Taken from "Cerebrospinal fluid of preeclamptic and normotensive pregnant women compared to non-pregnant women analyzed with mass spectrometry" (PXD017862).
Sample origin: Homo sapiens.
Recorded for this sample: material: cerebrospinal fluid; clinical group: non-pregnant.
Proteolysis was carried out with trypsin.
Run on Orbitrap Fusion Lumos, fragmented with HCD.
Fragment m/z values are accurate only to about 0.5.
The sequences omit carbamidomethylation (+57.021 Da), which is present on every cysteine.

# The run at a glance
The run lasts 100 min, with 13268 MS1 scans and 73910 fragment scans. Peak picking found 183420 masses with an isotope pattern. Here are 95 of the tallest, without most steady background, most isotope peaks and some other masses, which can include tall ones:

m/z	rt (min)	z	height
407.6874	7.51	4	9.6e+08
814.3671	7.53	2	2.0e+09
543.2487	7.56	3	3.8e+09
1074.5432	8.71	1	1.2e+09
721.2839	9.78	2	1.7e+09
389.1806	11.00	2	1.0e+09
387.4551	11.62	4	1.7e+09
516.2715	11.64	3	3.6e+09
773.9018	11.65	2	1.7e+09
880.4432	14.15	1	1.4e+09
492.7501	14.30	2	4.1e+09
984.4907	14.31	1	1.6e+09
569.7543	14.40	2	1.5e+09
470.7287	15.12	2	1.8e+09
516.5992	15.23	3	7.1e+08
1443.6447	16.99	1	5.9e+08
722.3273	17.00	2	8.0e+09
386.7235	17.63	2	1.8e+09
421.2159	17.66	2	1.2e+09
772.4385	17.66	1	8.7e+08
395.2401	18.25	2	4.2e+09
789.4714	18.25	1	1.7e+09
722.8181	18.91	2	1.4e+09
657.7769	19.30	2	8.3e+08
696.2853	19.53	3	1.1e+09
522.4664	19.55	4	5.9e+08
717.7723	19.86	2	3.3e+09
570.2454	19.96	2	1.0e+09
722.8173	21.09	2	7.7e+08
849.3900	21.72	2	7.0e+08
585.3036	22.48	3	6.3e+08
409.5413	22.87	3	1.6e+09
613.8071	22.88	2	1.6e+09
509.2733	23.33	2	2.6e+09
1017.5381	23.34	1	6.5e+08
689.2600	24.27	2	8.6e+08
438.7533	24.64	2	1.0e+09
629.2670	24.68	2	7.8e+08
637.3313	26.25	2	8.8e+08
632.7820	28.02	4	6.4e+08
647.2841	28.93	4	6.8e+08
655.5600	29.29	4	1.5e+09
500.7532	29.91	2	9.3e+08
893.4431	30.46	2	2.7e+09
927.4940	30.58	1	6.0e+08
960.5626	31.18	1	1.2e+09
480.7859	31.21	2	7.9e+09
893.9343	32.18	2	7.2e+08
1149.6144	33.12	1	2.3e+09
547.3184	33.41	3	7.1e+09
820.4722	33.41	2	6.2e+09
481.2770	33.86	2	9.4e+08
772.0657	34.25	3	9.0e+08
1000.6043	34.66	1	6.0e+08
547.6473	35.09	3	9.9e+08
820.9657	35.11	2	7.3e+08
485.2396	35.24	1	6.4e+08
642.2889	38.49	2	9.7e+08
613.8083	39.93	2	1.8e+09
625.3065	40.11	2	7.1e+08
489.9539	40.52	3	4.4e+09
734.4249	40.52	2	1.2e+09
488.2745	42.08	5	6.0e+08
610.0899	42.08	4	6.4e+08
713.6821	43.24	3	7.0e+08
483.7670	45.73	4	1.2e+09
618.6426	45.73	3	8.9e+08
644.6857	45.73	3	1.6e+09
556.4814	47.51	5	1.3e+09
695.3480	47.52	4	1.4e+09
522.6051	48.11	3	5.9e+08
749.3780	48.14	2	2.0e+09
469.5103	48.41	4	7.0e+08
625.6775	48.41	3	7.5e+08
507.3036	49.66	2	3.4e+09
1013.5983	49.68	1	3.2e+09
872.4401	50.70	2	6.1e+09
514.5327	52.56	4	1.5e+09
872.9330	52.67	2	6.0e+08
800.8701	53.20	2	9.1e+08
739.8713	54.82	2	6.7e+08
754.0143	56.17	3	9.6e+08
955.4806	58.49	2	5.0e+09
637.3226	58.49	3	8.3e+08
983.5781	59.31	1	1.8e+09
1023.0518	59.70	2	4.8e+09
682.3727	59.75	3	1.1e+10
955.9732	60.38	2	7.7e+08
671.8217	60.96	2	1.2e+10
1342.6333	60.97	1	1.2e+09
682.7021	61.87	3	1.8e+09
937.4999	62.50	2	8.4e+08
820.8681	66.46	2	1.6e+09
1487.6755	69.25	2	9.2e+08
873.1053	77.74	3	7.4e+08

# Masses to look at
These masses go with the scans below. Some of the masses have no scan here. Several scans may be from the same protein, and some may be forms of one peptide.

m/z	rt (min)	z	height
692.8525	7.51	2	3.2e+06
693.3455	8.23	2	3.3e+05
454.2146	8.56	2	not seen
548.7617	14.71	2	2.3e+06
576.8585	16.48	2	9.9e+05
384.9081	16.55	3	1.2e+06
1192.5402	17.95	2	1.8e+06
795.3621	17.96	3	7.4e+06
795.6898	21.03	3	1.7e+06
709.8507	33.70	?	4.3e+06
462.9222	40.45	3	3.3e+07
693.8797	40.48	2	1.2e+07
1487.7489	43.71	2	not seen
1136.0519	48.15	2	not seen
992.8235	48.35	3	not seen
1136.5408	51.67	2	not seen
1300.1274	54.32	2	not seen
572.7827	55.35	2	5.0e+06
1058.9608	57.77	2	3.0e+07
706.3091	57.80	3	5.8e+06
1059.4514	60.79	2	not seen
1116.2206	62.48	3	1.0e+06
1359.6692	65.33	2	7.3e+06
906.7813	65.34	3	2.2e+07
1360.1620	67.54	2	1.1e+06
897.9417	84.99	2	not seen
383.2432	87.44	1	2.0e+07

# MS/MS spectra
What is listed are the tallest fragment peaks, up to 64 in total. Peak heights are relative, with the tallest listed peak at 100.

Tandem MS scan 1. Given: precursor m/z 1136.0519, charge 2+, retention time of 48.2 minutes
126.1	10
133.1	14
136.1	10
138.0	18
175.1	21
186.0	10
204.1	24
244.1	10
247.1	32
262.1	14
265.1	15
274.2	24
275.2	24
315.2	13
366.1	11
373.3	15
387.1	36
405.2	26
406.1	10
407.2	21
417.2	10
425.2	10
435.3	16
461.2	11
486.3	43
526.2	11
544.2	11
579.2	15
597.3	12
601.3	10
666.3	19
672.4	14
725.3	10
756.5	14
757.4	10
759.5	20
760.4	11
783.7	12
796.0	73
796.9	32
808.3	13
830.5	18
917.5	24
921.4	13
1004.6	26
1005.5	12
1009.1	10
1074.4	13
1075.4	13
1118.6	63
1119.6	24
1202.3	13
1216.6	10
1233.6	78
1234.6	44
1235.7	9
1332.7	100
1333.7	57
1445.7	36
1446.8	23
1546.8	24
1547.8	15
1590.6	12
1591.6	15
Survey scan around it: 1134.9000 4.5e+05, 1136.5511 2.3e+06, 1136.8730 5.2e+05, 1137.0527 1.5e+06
Candidate peptides:
1) YTCTAQTIVDNSSASADLVVR, confident, 99%
Fragment ions:
y1 175.1
b2-H2O 247.1
b2 265.1
y2 274.2
y3 373.3
b3-H2O 407.2
b3 425.2
y4 486.3
b4 526.2
b5-H2O 579.2
b5 597.3
y5 601.3
y6 672.4
b6 725.3
y7 759.5
y7 isotope 760.4
b7-H2O 808.3
y8 830.5
y9 917.5
b8-H2O 921.4
y10 1004.6
y10 isotope 1005.5
y11 1118.6
y11 isotope 1119.6
y12-NH3 1216.6
y12 1233.6
y12 isotope 1234.6
y13 1332.7
y13 isotope 1333.7
y14 1445.7
y14 isotope 1446.8
y15 1546.8
y15 isotope 1547.8

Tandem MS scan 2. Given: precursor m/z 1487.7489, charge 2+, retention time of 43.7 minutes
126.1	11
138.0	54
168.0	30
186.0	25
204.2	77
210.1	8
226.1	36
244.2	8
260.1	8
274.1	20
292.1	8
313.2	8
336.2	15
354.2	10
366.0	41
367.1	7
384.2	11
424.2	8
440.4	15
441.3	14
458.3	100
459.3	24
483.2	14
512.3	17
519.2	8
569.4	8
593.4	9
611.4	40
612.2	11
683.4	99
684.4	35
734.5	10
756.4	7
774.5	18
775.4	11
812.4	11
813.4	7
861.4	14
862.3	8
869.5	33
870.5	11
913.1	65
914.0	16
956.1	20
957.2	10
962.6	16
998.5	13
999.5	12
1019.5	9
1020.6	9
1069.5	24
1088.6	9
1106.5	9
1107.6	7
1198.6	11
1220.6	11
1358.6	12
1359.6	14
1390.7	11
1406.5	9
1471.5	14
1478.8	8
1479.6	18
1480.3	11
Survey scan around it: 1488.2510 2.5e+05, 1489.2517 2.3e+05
Candidate peptides:
1) KPQSAVYSTGSNGILLCEAEGEPQPTIK, confident, 99%
Fragment ions:
b2 226.1
y2 260.1
b3-H2O 336.2
b3 354.2
b4-NH3 424.2
y4 458.3
y4 isotope 459.3
b5 512.3
y5-NH3 569.4
b6-H2O 593.4
b6 611.4
b6 isotope 612.2
y6 683.4
y6 isotope 684.4
b7-H2O 756.4
b7 774.5
b7 isotope 775.4
y7 812.4
b8 861.4
b8 isotope 862.3
y8 869.5
y8 isotope 870.5
b9 962.6
y9 998.5
b10 1019.5
y10 1069.5
b11-H2O 1088.6
b11 1106.5
b11 isotope 1107.6
y11 1198.6
b12 1220.6
y12 1358.6
b14 1390.7
p-H2O++ 1478.8

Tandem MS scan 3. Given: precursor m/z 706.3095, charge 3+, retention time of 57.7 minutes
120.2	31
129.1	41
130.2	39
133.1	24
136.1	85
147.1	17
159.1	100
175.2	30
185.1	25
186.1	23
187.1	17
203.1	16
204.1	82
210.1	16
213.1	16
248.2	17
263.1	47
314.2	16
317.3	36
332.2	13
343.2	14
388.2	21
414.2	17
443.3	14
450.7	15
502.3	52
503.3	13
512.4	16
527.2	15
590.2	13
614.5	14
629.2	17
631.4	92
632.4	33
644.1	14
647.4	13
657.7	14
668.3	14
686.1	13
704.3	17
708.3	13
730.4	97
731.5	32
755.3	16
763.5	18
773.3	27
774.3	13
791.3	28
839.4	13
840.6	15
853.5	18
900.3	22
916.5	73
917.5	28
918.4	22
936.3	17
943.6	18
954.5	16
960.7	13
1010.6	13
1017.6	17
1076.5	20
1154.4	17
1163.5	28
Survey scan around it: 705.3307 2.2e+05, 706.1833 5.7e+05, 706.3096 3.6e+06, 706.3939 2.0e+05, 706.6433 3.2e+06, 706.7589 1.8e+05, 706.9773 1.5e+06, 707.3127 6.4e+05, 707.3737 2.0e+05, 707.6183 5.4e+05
Candidate peptides:
1) TTEEDAGSYSCWVENAIGK, confident, 99%
Fragment ions:
y1-H2O 129.1
immonium Y 136.1
y1 147.1
immonium W 159.1
b2-H2O 185.1
b2 203.1
y2 204.1
b3-H2O 314.2
y3 317.3
b3 332.2
y4 388.2
y5 502.3
y5 isotope 503.3
b10-H2O++ 512.4
b6-H2O 629.2
y6 631.4
y6 isotope 632.4
b7 704.3
y7 730.4
y7 isotope 731.5
b8-H2O 773.3
b8-H2O isotope 774.3
b8 791.3
y8 916.5
y8 isotope 917.5
b9-H2O 936.3
b9 954.5
y9 1076.5
y10 1163.5

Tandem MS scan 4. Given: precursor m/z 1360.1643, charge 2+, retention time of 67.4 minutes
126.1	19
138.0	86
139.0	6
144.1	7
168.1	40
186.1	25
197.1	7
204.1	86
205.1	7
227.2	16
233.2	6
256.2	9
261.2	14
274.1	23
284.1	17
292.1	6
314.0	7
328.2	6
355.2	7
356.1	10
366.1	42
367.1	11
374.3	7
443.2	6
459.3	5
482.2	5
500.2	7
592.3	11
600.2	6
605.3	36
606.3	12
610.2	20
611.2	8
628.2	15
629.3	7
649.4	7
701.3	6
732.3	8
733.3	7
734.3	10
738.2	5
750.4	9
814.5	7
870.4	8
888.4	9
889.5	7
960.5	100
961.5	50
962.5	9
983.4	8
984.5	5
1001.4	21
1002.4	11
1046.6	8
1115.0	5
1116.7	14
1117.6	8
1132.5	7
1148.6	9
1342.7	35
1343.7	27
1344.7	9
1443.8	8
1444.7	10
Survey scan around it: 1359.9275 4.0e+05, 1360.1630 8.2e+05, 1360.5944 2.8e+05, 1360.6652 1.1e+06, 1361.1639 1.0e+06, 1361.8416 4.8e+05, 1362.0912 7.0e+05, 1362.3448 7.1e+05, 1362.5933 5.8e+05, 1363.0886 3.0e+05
Candidate peptides:
1) GAGPESEPYIFQTPEGVPEQ[Deamidated]PTFLK, fairly confident, 85%
2) something else, doubtful, 15%
Fragment ions:
b3-H2O 168.1
b3 186.1
b6-NH3 482.2
a7 600.2
y5 605.3
y5 isotope 606.3
b7-H2O 610.2
b7 628.2
b7 isotope 629.3
y6 734.3
b9-H2O 870.4
b9 888.4
b9 isotope 889.5
y8 960.5
y8 isotope 961.5
b10-H2O 983.4
b10-H2O isotope 984.5
b10 1001.4
b10 isotope 1002.4
y18++ 1046.6
y10 1116.7
y10 isotope 1117.6
b11 1148.6
y12 1342.7
y12 isotope 1343.7
y13 1443.8

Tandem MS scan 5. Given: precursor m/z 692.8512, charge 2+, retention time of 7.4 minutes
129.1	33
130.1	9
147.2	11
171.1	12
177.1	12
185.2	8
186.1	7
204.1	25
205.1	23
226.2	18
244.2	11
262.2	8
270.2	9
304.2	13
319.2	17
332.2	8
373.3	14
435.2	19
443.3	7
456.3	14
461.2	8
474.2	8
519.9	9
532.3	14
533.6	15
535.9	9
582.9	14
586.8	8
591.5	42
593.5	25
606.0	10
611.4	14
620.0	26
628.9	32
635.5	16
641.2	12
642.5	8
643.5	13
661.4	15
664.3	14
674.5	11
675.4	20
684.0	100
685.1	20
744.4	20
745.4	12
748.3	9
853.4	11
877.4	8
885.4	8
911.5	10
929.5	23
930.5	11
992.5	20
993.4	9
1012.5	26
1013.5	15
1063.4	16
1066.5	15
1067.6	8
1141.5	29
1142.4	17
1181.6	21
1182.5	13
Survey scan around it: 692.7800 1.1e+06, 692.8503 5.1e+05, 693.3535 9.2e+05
Candidate peptides:
1) VLYRPDGQHDGK, confident, 99%
Fragment ions:
y1-H2O 129.1
y1 147.2
a2 185.2
y2 204.1
y3 319.2
b4 532.3
y10++ 586.8
b10++ 591.5
b5-H2O 611.4
y11++ 643.5
p-H2O++ 684.0
b6 744.4
b6 isotope 745.4
y8 853.4
b8-H2O 911.5
b8 929.5
b8 isotope 930.5
y9-NH3 992.5
y9-NH3 isotope 993.4
b9 1066.5
b9 isotope 1067.6
b10 1181.6
b10 isotope 1182.5

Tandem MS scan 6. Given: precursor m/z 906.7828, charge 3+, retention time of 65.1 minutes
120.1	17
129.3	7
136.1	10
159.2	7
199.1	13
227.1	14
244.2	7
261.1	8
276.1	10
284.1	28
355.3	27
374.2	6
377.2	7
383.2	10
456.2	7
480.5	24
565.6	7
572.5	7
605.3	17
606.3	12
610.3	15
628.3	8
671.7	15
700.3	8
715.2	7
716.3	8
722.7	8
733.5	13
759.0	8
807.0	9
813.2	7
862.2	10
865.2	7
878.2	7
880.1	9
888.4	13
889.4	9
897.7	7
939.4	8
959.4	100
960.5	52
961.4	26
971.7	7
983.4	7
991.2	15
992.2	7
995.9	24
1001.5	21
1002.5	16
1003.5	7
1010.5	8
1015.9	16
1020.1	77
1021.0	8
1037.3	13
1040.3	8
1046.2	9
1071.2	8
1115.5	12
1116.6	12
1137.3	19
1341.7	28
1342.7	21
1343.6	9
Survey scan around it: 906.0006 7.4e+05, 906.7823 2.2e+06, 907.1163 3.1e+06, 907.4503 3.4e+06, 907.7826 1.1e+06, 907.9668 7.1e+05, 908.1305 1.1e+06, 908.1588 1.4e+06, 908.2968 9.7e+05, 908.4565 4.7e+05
Relative to scan 4, this peptide measures about 0.99 Da lighter. Recurring here: scan 4's b7, b9, b10, y5 and y18++.
Candidate peptides:
1) GAGPESEPYIFQTPEGVPEQPTFLK, fairly confident, 90%
Fragment ions:
immonium F 120.1
immonium Y 136.1
y8++ 480.5
y5 605.3
b7-H2O 610.3
b7 628.3
y12++ 671.7
y6-NH3 716.3
y6 733.5
b9 888.4
y8 959.4
y8 isotope 960.5
b10-H2O 983.4
b10 1001.5
b10 isotope 1002.5
y18++ 1046.2
y10 1115.5
y12 1341.7
y12 isotope 1342.7

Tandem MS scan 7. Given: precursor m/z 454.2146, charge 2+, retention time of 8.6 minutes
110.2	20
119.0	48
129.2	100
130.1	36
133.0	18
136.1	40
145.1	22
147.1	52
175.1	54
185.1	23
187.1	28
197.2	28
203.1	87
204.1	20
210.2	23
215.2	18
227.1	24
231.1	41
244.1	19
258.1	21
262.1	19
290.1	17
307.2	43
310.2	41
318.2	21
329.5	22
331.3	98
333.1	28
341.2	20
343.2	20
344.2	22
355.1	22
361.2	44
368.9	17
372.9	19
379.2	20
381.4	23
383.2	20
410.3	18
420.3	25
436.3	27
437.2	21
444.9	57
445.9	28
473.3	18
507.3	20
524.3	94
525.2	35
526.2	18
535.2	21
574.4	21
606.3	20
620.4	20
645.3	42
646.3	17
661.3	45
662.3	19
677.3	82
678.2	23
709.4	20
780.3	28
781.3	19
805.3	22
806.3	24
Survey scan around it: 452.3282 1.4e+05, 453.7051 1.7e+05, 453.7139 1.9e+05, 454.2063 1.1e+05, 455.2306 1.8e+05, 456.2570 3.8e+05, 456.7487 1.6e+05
Candidate peptides:
1) TEAADLCK, confident, 98%
Fragment ions:
y1-H2O 129.2
y1 147.1
a2 203.1
b2 231.1
y2-NH3 290.1
y2 307.2
b4-H2O 355.1
y3 420.3
p-H2O++ 444.9
y4 535.2
y5 606.3
y6 677.3
y6 isotope 678.2
y7 806.3

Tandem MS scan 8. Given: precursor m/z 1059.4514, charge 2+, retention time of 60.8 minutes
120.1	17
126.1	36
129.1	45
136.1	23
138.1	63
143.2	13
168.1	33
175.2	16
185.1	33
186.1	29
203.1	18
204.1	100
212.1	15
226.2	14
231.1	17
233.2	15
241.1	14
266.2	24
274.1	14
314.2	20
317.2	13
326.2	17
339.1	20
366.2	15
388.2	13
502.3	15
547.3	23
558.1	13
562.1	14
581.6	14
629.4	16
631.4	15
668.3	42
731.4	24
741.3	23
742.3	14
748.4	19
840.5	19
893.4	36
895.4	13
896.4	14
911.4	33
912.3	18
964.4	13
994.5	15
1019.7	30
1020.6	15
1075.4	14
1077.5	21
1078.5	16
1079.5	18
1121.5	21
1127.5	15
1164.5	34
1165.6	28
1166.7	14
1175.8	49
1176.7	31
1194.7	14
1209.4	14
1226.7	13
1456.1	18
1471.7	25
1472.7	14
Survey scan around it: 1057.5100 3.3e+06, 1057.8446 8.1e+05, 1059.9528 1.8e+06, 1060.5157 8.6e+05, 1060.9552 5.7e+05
Candidate peptides: none found

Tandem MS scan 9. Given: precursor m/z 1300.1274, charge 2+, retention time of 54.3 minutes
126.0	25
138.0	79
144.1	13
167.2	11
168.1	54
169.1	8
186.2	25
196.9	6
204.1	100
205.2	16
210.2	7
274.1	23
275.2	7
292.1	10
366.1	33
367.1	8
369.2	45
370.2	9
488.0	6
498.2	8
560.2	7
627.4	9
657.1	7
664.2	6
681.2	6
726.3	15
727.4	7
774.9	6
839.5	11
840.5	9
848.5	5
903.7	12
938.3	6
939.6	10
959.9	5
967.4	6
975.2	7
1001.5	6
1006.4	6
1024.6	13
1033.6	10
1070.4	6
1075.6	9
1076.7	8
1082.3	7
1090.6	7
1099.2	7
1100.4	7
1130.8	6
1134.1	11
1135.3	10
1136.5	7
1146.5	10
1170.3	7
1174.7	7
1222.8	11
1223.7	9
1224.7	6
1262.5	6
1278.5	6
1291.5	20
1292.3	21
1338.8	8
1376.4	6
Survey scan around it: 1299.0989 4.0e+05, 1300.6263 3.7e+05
Candidate peptides:
1) CTASNFLGTATHDFHVIVEEPPR at M+1, fairly confident, 90%
Fragment ions:
y3 369.2
y3 isotope 370.2
y4 498.2
y5 627.4
b6-NH3 664.2
b6 681.2
y6 726.3
y6 isotope 727.4
y7 839.5
b10-NH3 1006.4
y9 1075.6
y10 1222.8
y10 isotope 1223.7
p-NH3++ 1291.5
b13 1376.4

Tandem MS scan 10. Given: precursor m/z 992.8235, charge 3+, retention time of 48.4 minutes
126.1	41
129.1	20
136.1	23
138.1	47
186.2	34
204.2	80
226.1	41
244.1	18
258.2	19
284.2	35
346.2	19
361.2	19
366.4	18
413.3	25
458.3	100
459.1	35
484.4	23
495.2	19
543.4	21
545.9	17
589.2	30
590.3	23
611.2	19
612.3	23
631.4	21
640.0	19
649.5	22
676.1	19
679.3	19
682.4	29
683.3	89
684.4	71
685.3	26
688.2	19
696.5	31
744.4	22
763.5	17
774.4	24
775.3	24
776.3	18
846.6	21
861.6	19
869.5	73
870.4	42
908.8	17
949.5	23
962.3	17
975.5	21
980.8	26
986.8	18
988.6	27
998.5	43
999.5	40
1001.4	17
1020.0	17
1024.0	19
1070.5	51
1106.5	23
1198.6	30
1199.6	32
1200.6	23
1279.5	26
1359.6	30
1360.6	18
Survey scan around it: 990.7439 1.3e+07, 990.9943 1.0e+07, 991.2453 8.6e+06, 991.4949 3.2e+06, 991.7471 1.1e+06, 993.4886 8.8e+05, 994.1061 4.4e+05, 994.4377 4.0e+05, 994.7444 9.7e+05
Compared with scan 2, the neutral mass is about 1.97 Da heavier. Recurring here: scan 2's b2, b7, b11 and y4.
Candidate peptides:
1) KPQSAVYSTGSN[Deamidated]GILLCEAEGEPQ[Deamidated]PTIK, fairly confident, 85%
2) something else, doubtful, 15%
Fragment ions:
y1-H2O 129.1
immonium Y 136.1
b2 226.1
y3 361.2
y4 458.3
y4 isotope 459.1
b5-NH3 495.2
b13++ 640.0
y6 684.4
y6 isotope 685.3
b14++ 696.5
b7 774.4
y8 870.4
p-H2O+++ 986.8
y10 1070.5
b11 1106.5
y11 1199.6
y11 isotope 1200.6

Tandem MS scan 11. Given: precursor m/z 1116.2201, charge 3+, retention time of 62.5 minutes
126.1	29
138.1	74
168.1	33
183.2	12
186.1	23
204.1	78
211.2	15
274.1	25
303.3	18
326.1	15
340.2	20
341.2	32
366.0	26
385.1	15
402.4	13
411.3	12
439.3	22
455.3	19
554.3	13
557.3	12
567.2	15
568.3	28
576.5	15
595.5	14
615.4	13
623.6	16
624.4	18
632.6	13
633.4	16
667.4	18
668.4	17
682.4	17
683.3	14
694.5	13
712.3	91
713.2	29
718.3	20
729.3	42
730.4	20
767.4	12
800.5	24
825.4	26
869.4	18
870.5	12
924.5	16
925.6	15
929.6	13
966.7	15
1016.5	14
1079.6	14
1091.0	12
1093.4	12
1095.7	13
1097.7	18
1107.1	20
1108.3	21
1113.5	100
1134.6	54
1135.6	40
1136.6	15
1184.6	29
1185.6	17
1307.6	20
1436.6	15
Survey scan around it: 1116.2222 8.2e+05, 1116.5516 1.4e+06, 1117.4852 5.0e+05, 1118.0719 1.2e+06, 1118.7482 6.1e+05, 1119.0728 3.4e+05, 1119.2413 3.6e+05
Candidate peptides:
1) AFNNKGDGPYSLVAVINSAQ[Deamidated]DAPSEAPTEVGVK, doubtful, 30%
2) AFNNKGDGPYSLVAVINSAQDAPSEAPTEVGVK at M+1, doubtful, 15%
3) AFN[Deamidated]NKGDGPYSLVAVINSAQDAPSEAPTEVGVK, doubtful, 10%
4) AFNN[Deamidated]KGDGPYSLVAVINSAQDAPSEAPTEVGVK, doubtful, 10%
5) something else, doubtful, 35%
Fragment ions, assuming the first:
y3 303.3
y4-NH3 385.1
y4 402.4
b5-H2O or y11++ 557.3
b11++ 576.5
y6-NH3 or b6-NH3 615.4
b13++ 682.4
y7-NH3 712.3
y7-NH3 isotope 713.2
y7 729.3
y7 isotope 730.4
b15++ 767.4
y8 800.5
b18++ 924.5
y9 929.6
y10 1016.5
y11 1113.5
b11-NH3 1134.6
b11-NH3 isotope 1135.6
y12 1184.6
y12 isotope 1185.6

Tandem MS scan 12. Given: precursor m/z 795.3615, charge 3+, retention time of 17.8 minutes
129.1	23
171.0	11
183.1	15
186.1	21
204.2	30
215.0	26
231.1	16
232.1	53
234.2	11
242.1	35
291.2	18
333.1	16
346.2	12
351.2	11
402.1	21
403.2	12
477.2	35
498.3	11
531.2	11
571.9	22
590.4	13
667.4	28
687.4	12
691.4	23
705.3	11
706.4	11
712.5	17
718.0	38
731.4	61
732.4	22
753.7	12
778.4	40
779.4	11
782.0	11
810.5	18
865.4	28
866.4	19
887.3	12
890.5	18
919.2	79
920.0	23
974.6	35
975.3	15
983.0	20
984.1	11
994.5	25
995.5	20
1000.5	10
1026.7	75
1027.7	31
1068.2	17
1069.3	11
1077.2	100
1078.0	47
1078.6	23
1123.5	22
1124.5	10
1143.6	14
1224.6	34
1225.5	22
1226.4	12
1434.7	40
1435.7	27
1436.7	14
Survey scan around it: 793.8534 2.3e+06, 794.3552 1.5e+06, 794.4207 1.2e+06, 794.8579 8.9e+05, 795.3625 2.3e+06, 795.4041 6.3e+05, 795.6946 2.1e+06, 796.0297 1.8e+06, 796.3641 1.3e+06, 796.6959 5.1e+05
Candidate peptides:
1) ACTSQGCGKPITEESSTLGEGSK, confident, 99%
Fragment ions:
y1-H2O 129.1
a2 204.2
b2 232.1
y2 234.2
y3 291.2
b3 333.1
y7++ 346.2
y5 477.2
b5-NH3 531.2
b11-H2O++ 571.9
y6 590.4
y7 691.4
y14++ 718.0
y8 778.4
y8 isotope 779.4
y15++ 782.0
y16++ 810.5
y9 865.4
y9 isotope 866.4
y17++ 890.5
y18++ 919.2
y19++ or b19++ 983.0
y10 994.5
y10 isotope 995.5
y20++ 1026.7
y21++ 1077.2
y11 1123.5
y11 isotope 1124.5
y12 1224.6
y12 isotope 1225.5
y14 1434.7
y14 isotope 1435.7

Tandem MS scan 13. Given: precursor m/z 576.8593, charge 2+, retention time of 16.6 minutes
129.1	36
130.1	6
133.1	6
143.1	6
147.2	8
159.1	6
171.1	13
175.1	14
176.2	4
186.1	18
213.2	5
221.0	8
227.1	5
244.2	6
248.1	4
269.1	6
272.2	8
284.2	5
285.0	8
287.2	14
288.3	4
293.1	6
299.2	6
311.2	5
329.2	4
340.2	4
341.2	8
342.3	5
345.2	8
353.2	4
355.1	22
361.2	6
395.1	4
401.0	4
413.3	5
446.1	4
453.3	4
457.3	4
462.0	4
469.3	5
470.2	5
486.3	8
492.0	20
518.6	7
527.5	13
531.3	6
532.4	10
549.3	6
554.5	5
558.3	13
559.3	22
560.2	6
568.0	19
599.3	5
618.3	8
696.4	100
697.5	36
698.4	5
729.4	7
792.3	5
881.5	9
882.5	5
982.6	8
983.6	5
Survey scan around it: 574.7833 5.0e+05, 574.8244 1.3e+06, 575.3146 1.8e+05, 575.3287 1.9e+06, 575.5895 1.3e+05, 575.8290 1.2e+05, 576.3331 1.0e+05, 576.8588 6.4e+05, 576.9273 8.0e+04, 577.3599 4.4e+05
Candidate peptides:
1) VATGKPIPTIR, confident, 99%
Fragment ions:
a2 143.1
b2 171.1
y1 175.1
a3 244.2
b3 272.2
b4-H2O 311.2
b4 329.2
b5 457.3
y4-NH3 469.3
y4 486.3
y9++ 492.0
y10++ 527.5
b6 554.5
p-H2O++ 568.0
y5 599.3
y6 696.4
y6 isotope 697.5
y8 881.5
y8 isotope 882.5
y9 982.6
y9 isotope 983.6

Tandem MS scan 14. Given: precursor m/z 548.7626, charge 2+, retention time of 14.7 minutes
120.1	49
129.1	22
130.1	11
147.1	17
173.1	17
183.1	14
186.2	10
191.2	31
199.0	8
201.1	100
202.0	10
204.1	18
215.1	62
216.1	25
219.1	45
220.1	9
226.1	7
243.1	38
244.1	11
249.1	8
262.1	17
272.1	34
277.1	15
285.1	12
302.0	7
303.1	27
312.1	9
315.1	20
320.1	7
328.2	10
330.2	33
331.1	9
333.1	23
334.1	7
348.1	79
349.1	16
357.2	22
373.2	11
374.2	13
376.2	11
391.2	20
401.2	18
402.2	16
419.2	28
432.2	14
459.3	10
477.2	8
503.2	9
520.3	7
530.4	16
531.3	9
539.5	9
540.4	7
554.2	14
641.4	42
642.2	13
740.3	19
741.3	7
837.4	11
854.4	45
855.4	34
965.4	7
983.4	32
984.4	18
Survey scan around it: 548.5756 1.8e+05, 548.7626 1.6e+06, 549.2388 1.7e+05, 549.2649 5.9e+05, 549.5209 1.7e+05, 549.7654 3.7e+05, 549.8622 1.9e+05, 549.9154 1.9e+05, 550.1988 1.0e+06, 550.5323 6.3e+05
Candidate peptides:
1) IENVSYQ[Deamidated]DK, confident, 99%
Fragment ions:
y1-H2O 129.1
y1 147.1
a2 215.1
b2-NH3 226.1
b2 243.1
y2 262.1
b3 357.2
y3-H2O 373.2
y3 391.2
y4 554.2
y5 641.4
y5 isotope 642.2
y6 740.3
y6 isotope 741.3
y7-NH3 837.4
y7 854.4
y8-H2O 965.4
y8 983.4
y8 isotope 984.4

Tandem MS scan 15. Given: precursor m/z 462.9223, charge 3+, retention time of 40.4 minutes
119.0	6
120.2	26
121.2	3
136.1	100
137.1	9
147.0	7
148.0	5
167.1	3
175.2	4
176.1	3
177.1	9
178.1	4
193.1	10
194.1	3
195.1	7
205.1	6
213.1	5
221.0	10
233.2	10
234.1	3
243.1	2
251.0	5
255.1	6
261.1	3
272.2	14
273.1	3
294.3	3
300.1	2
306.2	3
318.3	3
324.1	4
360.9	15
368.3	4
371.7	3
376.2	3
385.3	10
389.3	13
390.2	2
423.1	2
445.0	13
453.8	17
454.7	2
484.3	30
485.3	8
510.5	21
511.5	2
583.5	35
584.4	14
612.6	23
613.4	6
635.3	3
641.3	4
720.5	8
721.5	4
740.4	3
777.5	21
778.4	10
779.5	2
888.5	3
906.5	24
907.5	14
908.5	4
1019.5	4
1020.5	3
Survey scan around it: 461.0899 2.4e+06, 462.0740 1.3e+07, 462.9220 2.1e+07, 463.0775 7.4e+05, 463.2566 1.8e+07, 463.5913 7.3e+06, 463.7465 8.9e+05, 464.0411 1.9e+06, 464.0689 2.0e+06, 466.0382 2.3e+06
Candidate peptides:
1) YGFIEGHVVIPR, confident, 99%
Fragment ions:
immonium F 120.2
immonium Y 136.1
y1 175.2
a2 or y3++ 193.1
b2 221.0
y2-NH3 255.1
y2 272.2
y6++ 360.9
y3 385.3
y7++ 389.3
y8-H2O++ 445.0
y8++ 453.8
y4 484.3
y4 isotope 485.3
y9++ 510.5
y5 583.5
y5 isotope 584.4
y11++ 612.6
y6 720.5
y6 isotope 721.5
y7 777.5
y7 isotope 778.4
y8-H2O 888.5
y8 906.5
y8 isotope 907.5
y9 1019.5
y9 isotope 1020.5

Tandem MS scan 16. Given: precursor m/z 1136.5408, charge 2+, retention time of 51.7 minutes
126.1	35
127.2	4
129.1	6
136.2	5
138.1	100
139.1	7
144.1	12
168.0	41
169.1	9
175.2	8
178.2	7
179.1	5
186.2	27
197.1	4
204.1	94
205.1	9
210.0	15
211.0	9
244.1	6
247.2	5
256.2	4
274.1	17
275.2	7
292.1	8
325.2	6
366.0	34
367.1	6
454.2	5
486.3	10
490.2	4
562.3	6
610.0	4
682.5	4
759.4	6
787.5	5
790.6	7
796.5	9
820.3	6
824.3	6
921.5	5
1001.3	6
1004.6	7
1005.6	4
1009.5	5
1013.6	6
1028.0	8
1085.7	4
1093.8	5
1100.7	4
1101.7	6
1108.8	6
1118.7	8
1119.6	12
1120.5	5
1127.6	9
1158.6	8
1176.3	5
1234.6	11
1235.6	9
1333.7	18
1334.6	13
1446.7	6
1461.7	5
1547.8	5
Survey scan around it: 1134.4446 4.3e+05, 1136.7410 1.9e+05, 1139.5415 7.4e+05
Against scan 1, this peptide measures about 0.98 Da heavier. Recurring here: scan 1's y1, y2, y4, y7 and y10.
Candidate peptides:
1) YTCTAQTIVDN[Deamidated]SSASADLVVR, leaning, 75%
2) something else, doubtful, 25%
Fragment ions:
y1 175.2
b2-H2O 247.2
y2-H2O 256.2
y2 274.1
y4 486.3
y7 759.4
b8-H2O 921.5
y10 1004.6
y10 isotope 1005.6
y11 1119.6
y11 isotope 1120.5
p-H2O++ 1127.6
y12 1234.6
y12 isotope 1235.6
y13 1333.7
y13 isotope 1334.6
y14 1446.7
y15 1547.8

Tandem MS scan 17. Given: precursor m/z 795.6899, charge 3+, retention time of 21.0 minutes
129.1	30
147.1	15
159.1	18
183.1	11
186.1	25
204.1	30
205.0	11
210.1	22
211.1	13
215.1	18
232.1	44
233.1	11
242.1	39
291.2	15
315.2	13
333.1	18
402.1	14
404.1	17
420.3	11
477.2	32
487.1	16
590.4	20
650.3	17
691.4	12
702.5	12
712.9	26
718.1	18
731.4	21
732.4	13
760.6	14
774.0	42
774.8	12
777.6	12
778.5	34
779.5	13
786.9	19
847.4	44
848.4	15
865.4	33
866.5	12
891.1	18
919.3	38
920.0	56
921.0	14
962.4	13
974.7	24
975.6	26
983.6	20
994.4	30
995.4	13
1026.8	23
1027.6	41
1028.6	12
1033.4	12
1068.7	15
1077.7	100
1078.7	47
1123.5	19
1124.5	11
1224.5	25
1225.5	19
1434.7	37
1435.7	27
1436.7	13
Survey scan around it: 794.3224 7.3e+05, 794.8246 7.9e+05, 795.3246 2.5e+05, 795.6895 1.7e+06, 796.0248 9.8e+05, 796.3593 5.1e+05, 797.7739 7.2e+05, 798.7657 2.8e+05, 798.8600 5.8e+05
Candidate peptides:
1) ACTSQ[Deamidated]GCGKPITEESSTLGEGSK, tentative, 40%
2) something else, tentative, 60%
Fragment ions:
y1-H2O 129.1
y1 147.1
a2 204.1
b2 232.1
y3 291.2
b3-H2O 315.2
b3 333.1
b4-H2O or y4-H2O 402.1
y4 420.3
y5 477.2
y6 590.4
y7 691.4
y14++ 718.1
y8 778.5
y8 isotope 779.5
y9-H2O or b16++ 847.4
y9 865.4
y9 isotope 866.5
y18++ 919.3
y19++ or b19++ 983.6
y10 994.4
y10 isotope 995.4
y20++ 1026.8
y21-H2O++ 1068.7
y21++ 1077.7
y11 1123.5
y11 isotope 1124.5
y12 1224.5
y12 isotope 1225.5
y14 1434.7
y14 isotope 1435.7

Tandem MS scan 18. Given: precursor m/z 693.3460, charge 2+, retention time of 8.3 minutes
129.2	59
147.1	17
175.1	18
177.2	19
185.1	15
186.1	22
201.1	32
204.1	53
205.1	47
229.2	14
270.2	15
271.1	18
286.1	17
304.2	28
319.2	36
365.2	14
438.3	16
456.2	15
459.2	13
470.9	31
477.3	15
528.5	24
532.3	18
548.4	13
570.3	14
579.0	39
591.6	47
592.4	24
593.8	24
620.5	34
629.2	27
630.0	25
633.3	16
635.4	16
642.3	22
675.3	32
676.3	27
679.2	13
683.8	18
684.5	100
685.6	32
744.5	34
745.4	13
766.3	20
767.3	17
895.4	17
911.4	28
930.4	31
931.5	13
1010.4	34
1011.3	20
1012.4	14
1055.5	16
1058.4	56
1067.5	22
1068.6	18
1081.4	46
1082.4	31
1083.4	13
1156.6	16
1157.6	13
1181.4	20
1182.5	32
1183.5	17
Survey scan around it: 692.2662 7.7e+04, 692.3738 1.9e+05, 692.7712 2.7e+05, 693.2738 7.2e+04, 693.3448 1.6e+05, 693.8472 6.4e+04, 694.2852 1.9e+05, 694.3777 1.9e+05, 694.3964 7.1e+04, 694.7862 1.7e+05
Compared with scan 5, this peptide measures about 0.99 Da heavier. Recurring here: scan 5's b4, b6, y1, y2 and y3.
Candidate peptides:
1) VLYRPDGQ[Deamidated]HDGK, fairly confident, 95%
Fragment ions:
y1-H2O 129.2
y1 147.1
a2 185.1
y2-H2O 186.1
y2 204.1
y3 319.2
y4 456.2
b4 532.3
b11++ 620.5
y6 642.3
p-H2O++ 684.5
b6 744.5
b6 isotope 745.4
b8 930.4
b8 isotope 931.5
y9 1010.4
y9 isotope 1011.3
b9 1067.5
b9 isotope 1068.6
b10 1182.5
b10 isotope 1183.5

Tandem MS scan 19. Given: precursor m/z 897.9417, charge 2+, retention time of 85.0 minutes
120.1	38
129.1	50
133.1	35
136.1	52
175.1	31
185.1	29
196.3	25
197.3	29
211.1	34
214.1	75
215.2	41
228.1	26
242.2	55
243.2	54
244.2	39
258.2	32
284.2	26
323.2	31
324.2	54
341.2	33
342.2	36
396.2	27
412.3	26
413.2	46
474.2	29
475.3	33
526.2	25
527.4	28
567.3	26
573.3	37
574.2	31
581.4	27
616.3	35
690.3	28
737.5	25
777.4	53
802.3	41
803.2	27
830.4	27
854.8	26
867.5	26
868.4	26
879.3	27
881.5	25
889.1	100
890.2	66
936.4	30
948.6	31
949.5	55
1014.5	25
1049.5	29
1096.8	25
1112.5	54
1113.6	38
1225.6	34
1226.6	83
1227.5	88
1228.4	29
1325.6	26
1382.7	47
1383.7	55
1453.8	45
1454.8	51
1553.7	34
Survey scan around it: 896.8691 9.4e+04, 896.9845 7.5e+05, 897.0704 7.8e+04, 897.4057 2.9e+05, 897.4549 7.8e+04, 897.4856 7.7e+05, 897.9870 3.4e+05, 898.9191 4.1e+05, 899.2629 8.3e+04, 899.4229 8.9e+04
Candidate peptides:
1) DAPEPGLQARADVNGER, leaning, 75%
2) something else, doubtful, 25%
Fragment ions:
y1 175.1
b3 284.2
b4 413.2
y4 475.3
b6 567.3
b9 879.3
p-H2O++ 889.1
y13 1382.7

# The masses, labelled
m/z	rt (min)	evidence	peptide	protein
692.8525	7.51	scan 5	VLYRPDGQHDGK	CNTN1
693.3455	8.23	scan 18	VLYRPDGQ[Deamidated]HDGK	CNTN1
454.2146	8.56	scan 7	TEAADLCK	CD44
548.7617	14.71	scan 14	IENVSYQ[Deamidated]DK	CHL1
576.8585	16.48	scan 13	VATGKPIPTIR	CNTN1
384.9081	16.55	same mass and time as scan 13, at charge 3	VATGKPIPTIR	CNTN1
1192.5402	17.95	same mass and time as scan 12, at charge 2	ACTSQGCGKPITEESSTLGEGSK	CHL1
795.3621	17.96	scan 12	ACTSQGCGKPITEESSTLGEGSK	CHL1
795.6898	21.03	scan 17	ACTSQ[Deamidated]GCGKPITEESSTLGEGSK (only a guess)	CHL1, if the peptide is right
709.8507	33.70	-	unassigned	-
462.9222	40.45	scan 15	YGFIEGHVVIPR	CD44
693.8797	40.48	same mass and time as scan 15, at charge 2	YGFIEGHVVIPR	CD44
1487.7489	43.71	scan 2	KPQSAVYSTGSNGILLCEAEGEPQPTIK	CHL1
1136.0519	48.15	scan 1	YTCTAQTIVDNSSASADLVVR	CNTN1
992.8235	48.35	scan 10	KPQSAVYSTGSN[Deamidated]GILLCEAEGEPQ[Deamidated]PTIK	CHL1
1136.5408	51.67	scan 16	YTCTAQTIVDN[Deamidated]SSASADLVVR (uncertain)	CNTN1, if the peptide is right
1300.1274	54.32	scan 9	CTASNFLGTATHDFHVIVEEPPR at M+1	CHL1
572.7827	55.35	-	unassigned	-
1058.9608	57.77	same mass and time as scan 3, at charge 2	TTEEDAGSYSCWVENAIGK	CHL1
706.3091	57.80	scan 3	TTEEDAGSYSCWVENAIGK	CHL1
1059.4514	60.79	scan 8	unassigned	-
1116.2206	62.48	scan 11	AFNNKGDGPYSLVAVINSAQ[Deamidated]DAPSEAPTEVGVK (only a guess)	CNTN1, if the peptide is right
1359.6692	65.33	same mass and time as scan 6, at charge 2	GAGPESEPYIFQTPEGVPEQPTFLK	CHL1
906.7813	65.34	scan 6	GAGPESEPYIFQTPEGVPEQPTFLK	CHL1
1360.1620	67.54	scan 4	GAGPESEPYIFQTPEGVPEQ[Deamidated]PTFLK	CHL1
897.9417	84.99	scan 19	DAPEPGLQARADVNGER (uncertain)	ARHGEF15, if the peptide is right
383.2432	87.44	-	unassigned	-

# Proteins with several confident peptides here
- Scans 1, 5, 13 and 18: 3 peptides of Contactin-1 (CNTN1, Q12860). These scans cover residues 353-363, 581-601 and 942-953 of its 1018 residues. Scans 11 and 16 may belong here too.
- Scans 2, 3, 4, 6, 9, 10, 12 and 14: 6 peptides of Neural cell adhesion molecule L1-like protein (CHL1, O00533). These scans cover residues 297-305, 310-332, 336-363, 484-502, 899-923 and 995-1017 of its 1208 residues. Scan 17 may belong here too.
- Scans 7 and 15: 2 peptides of CD44 antigen (CD44, P16070). These scans cover residues 47-54 and 79-90 of its 742 residues.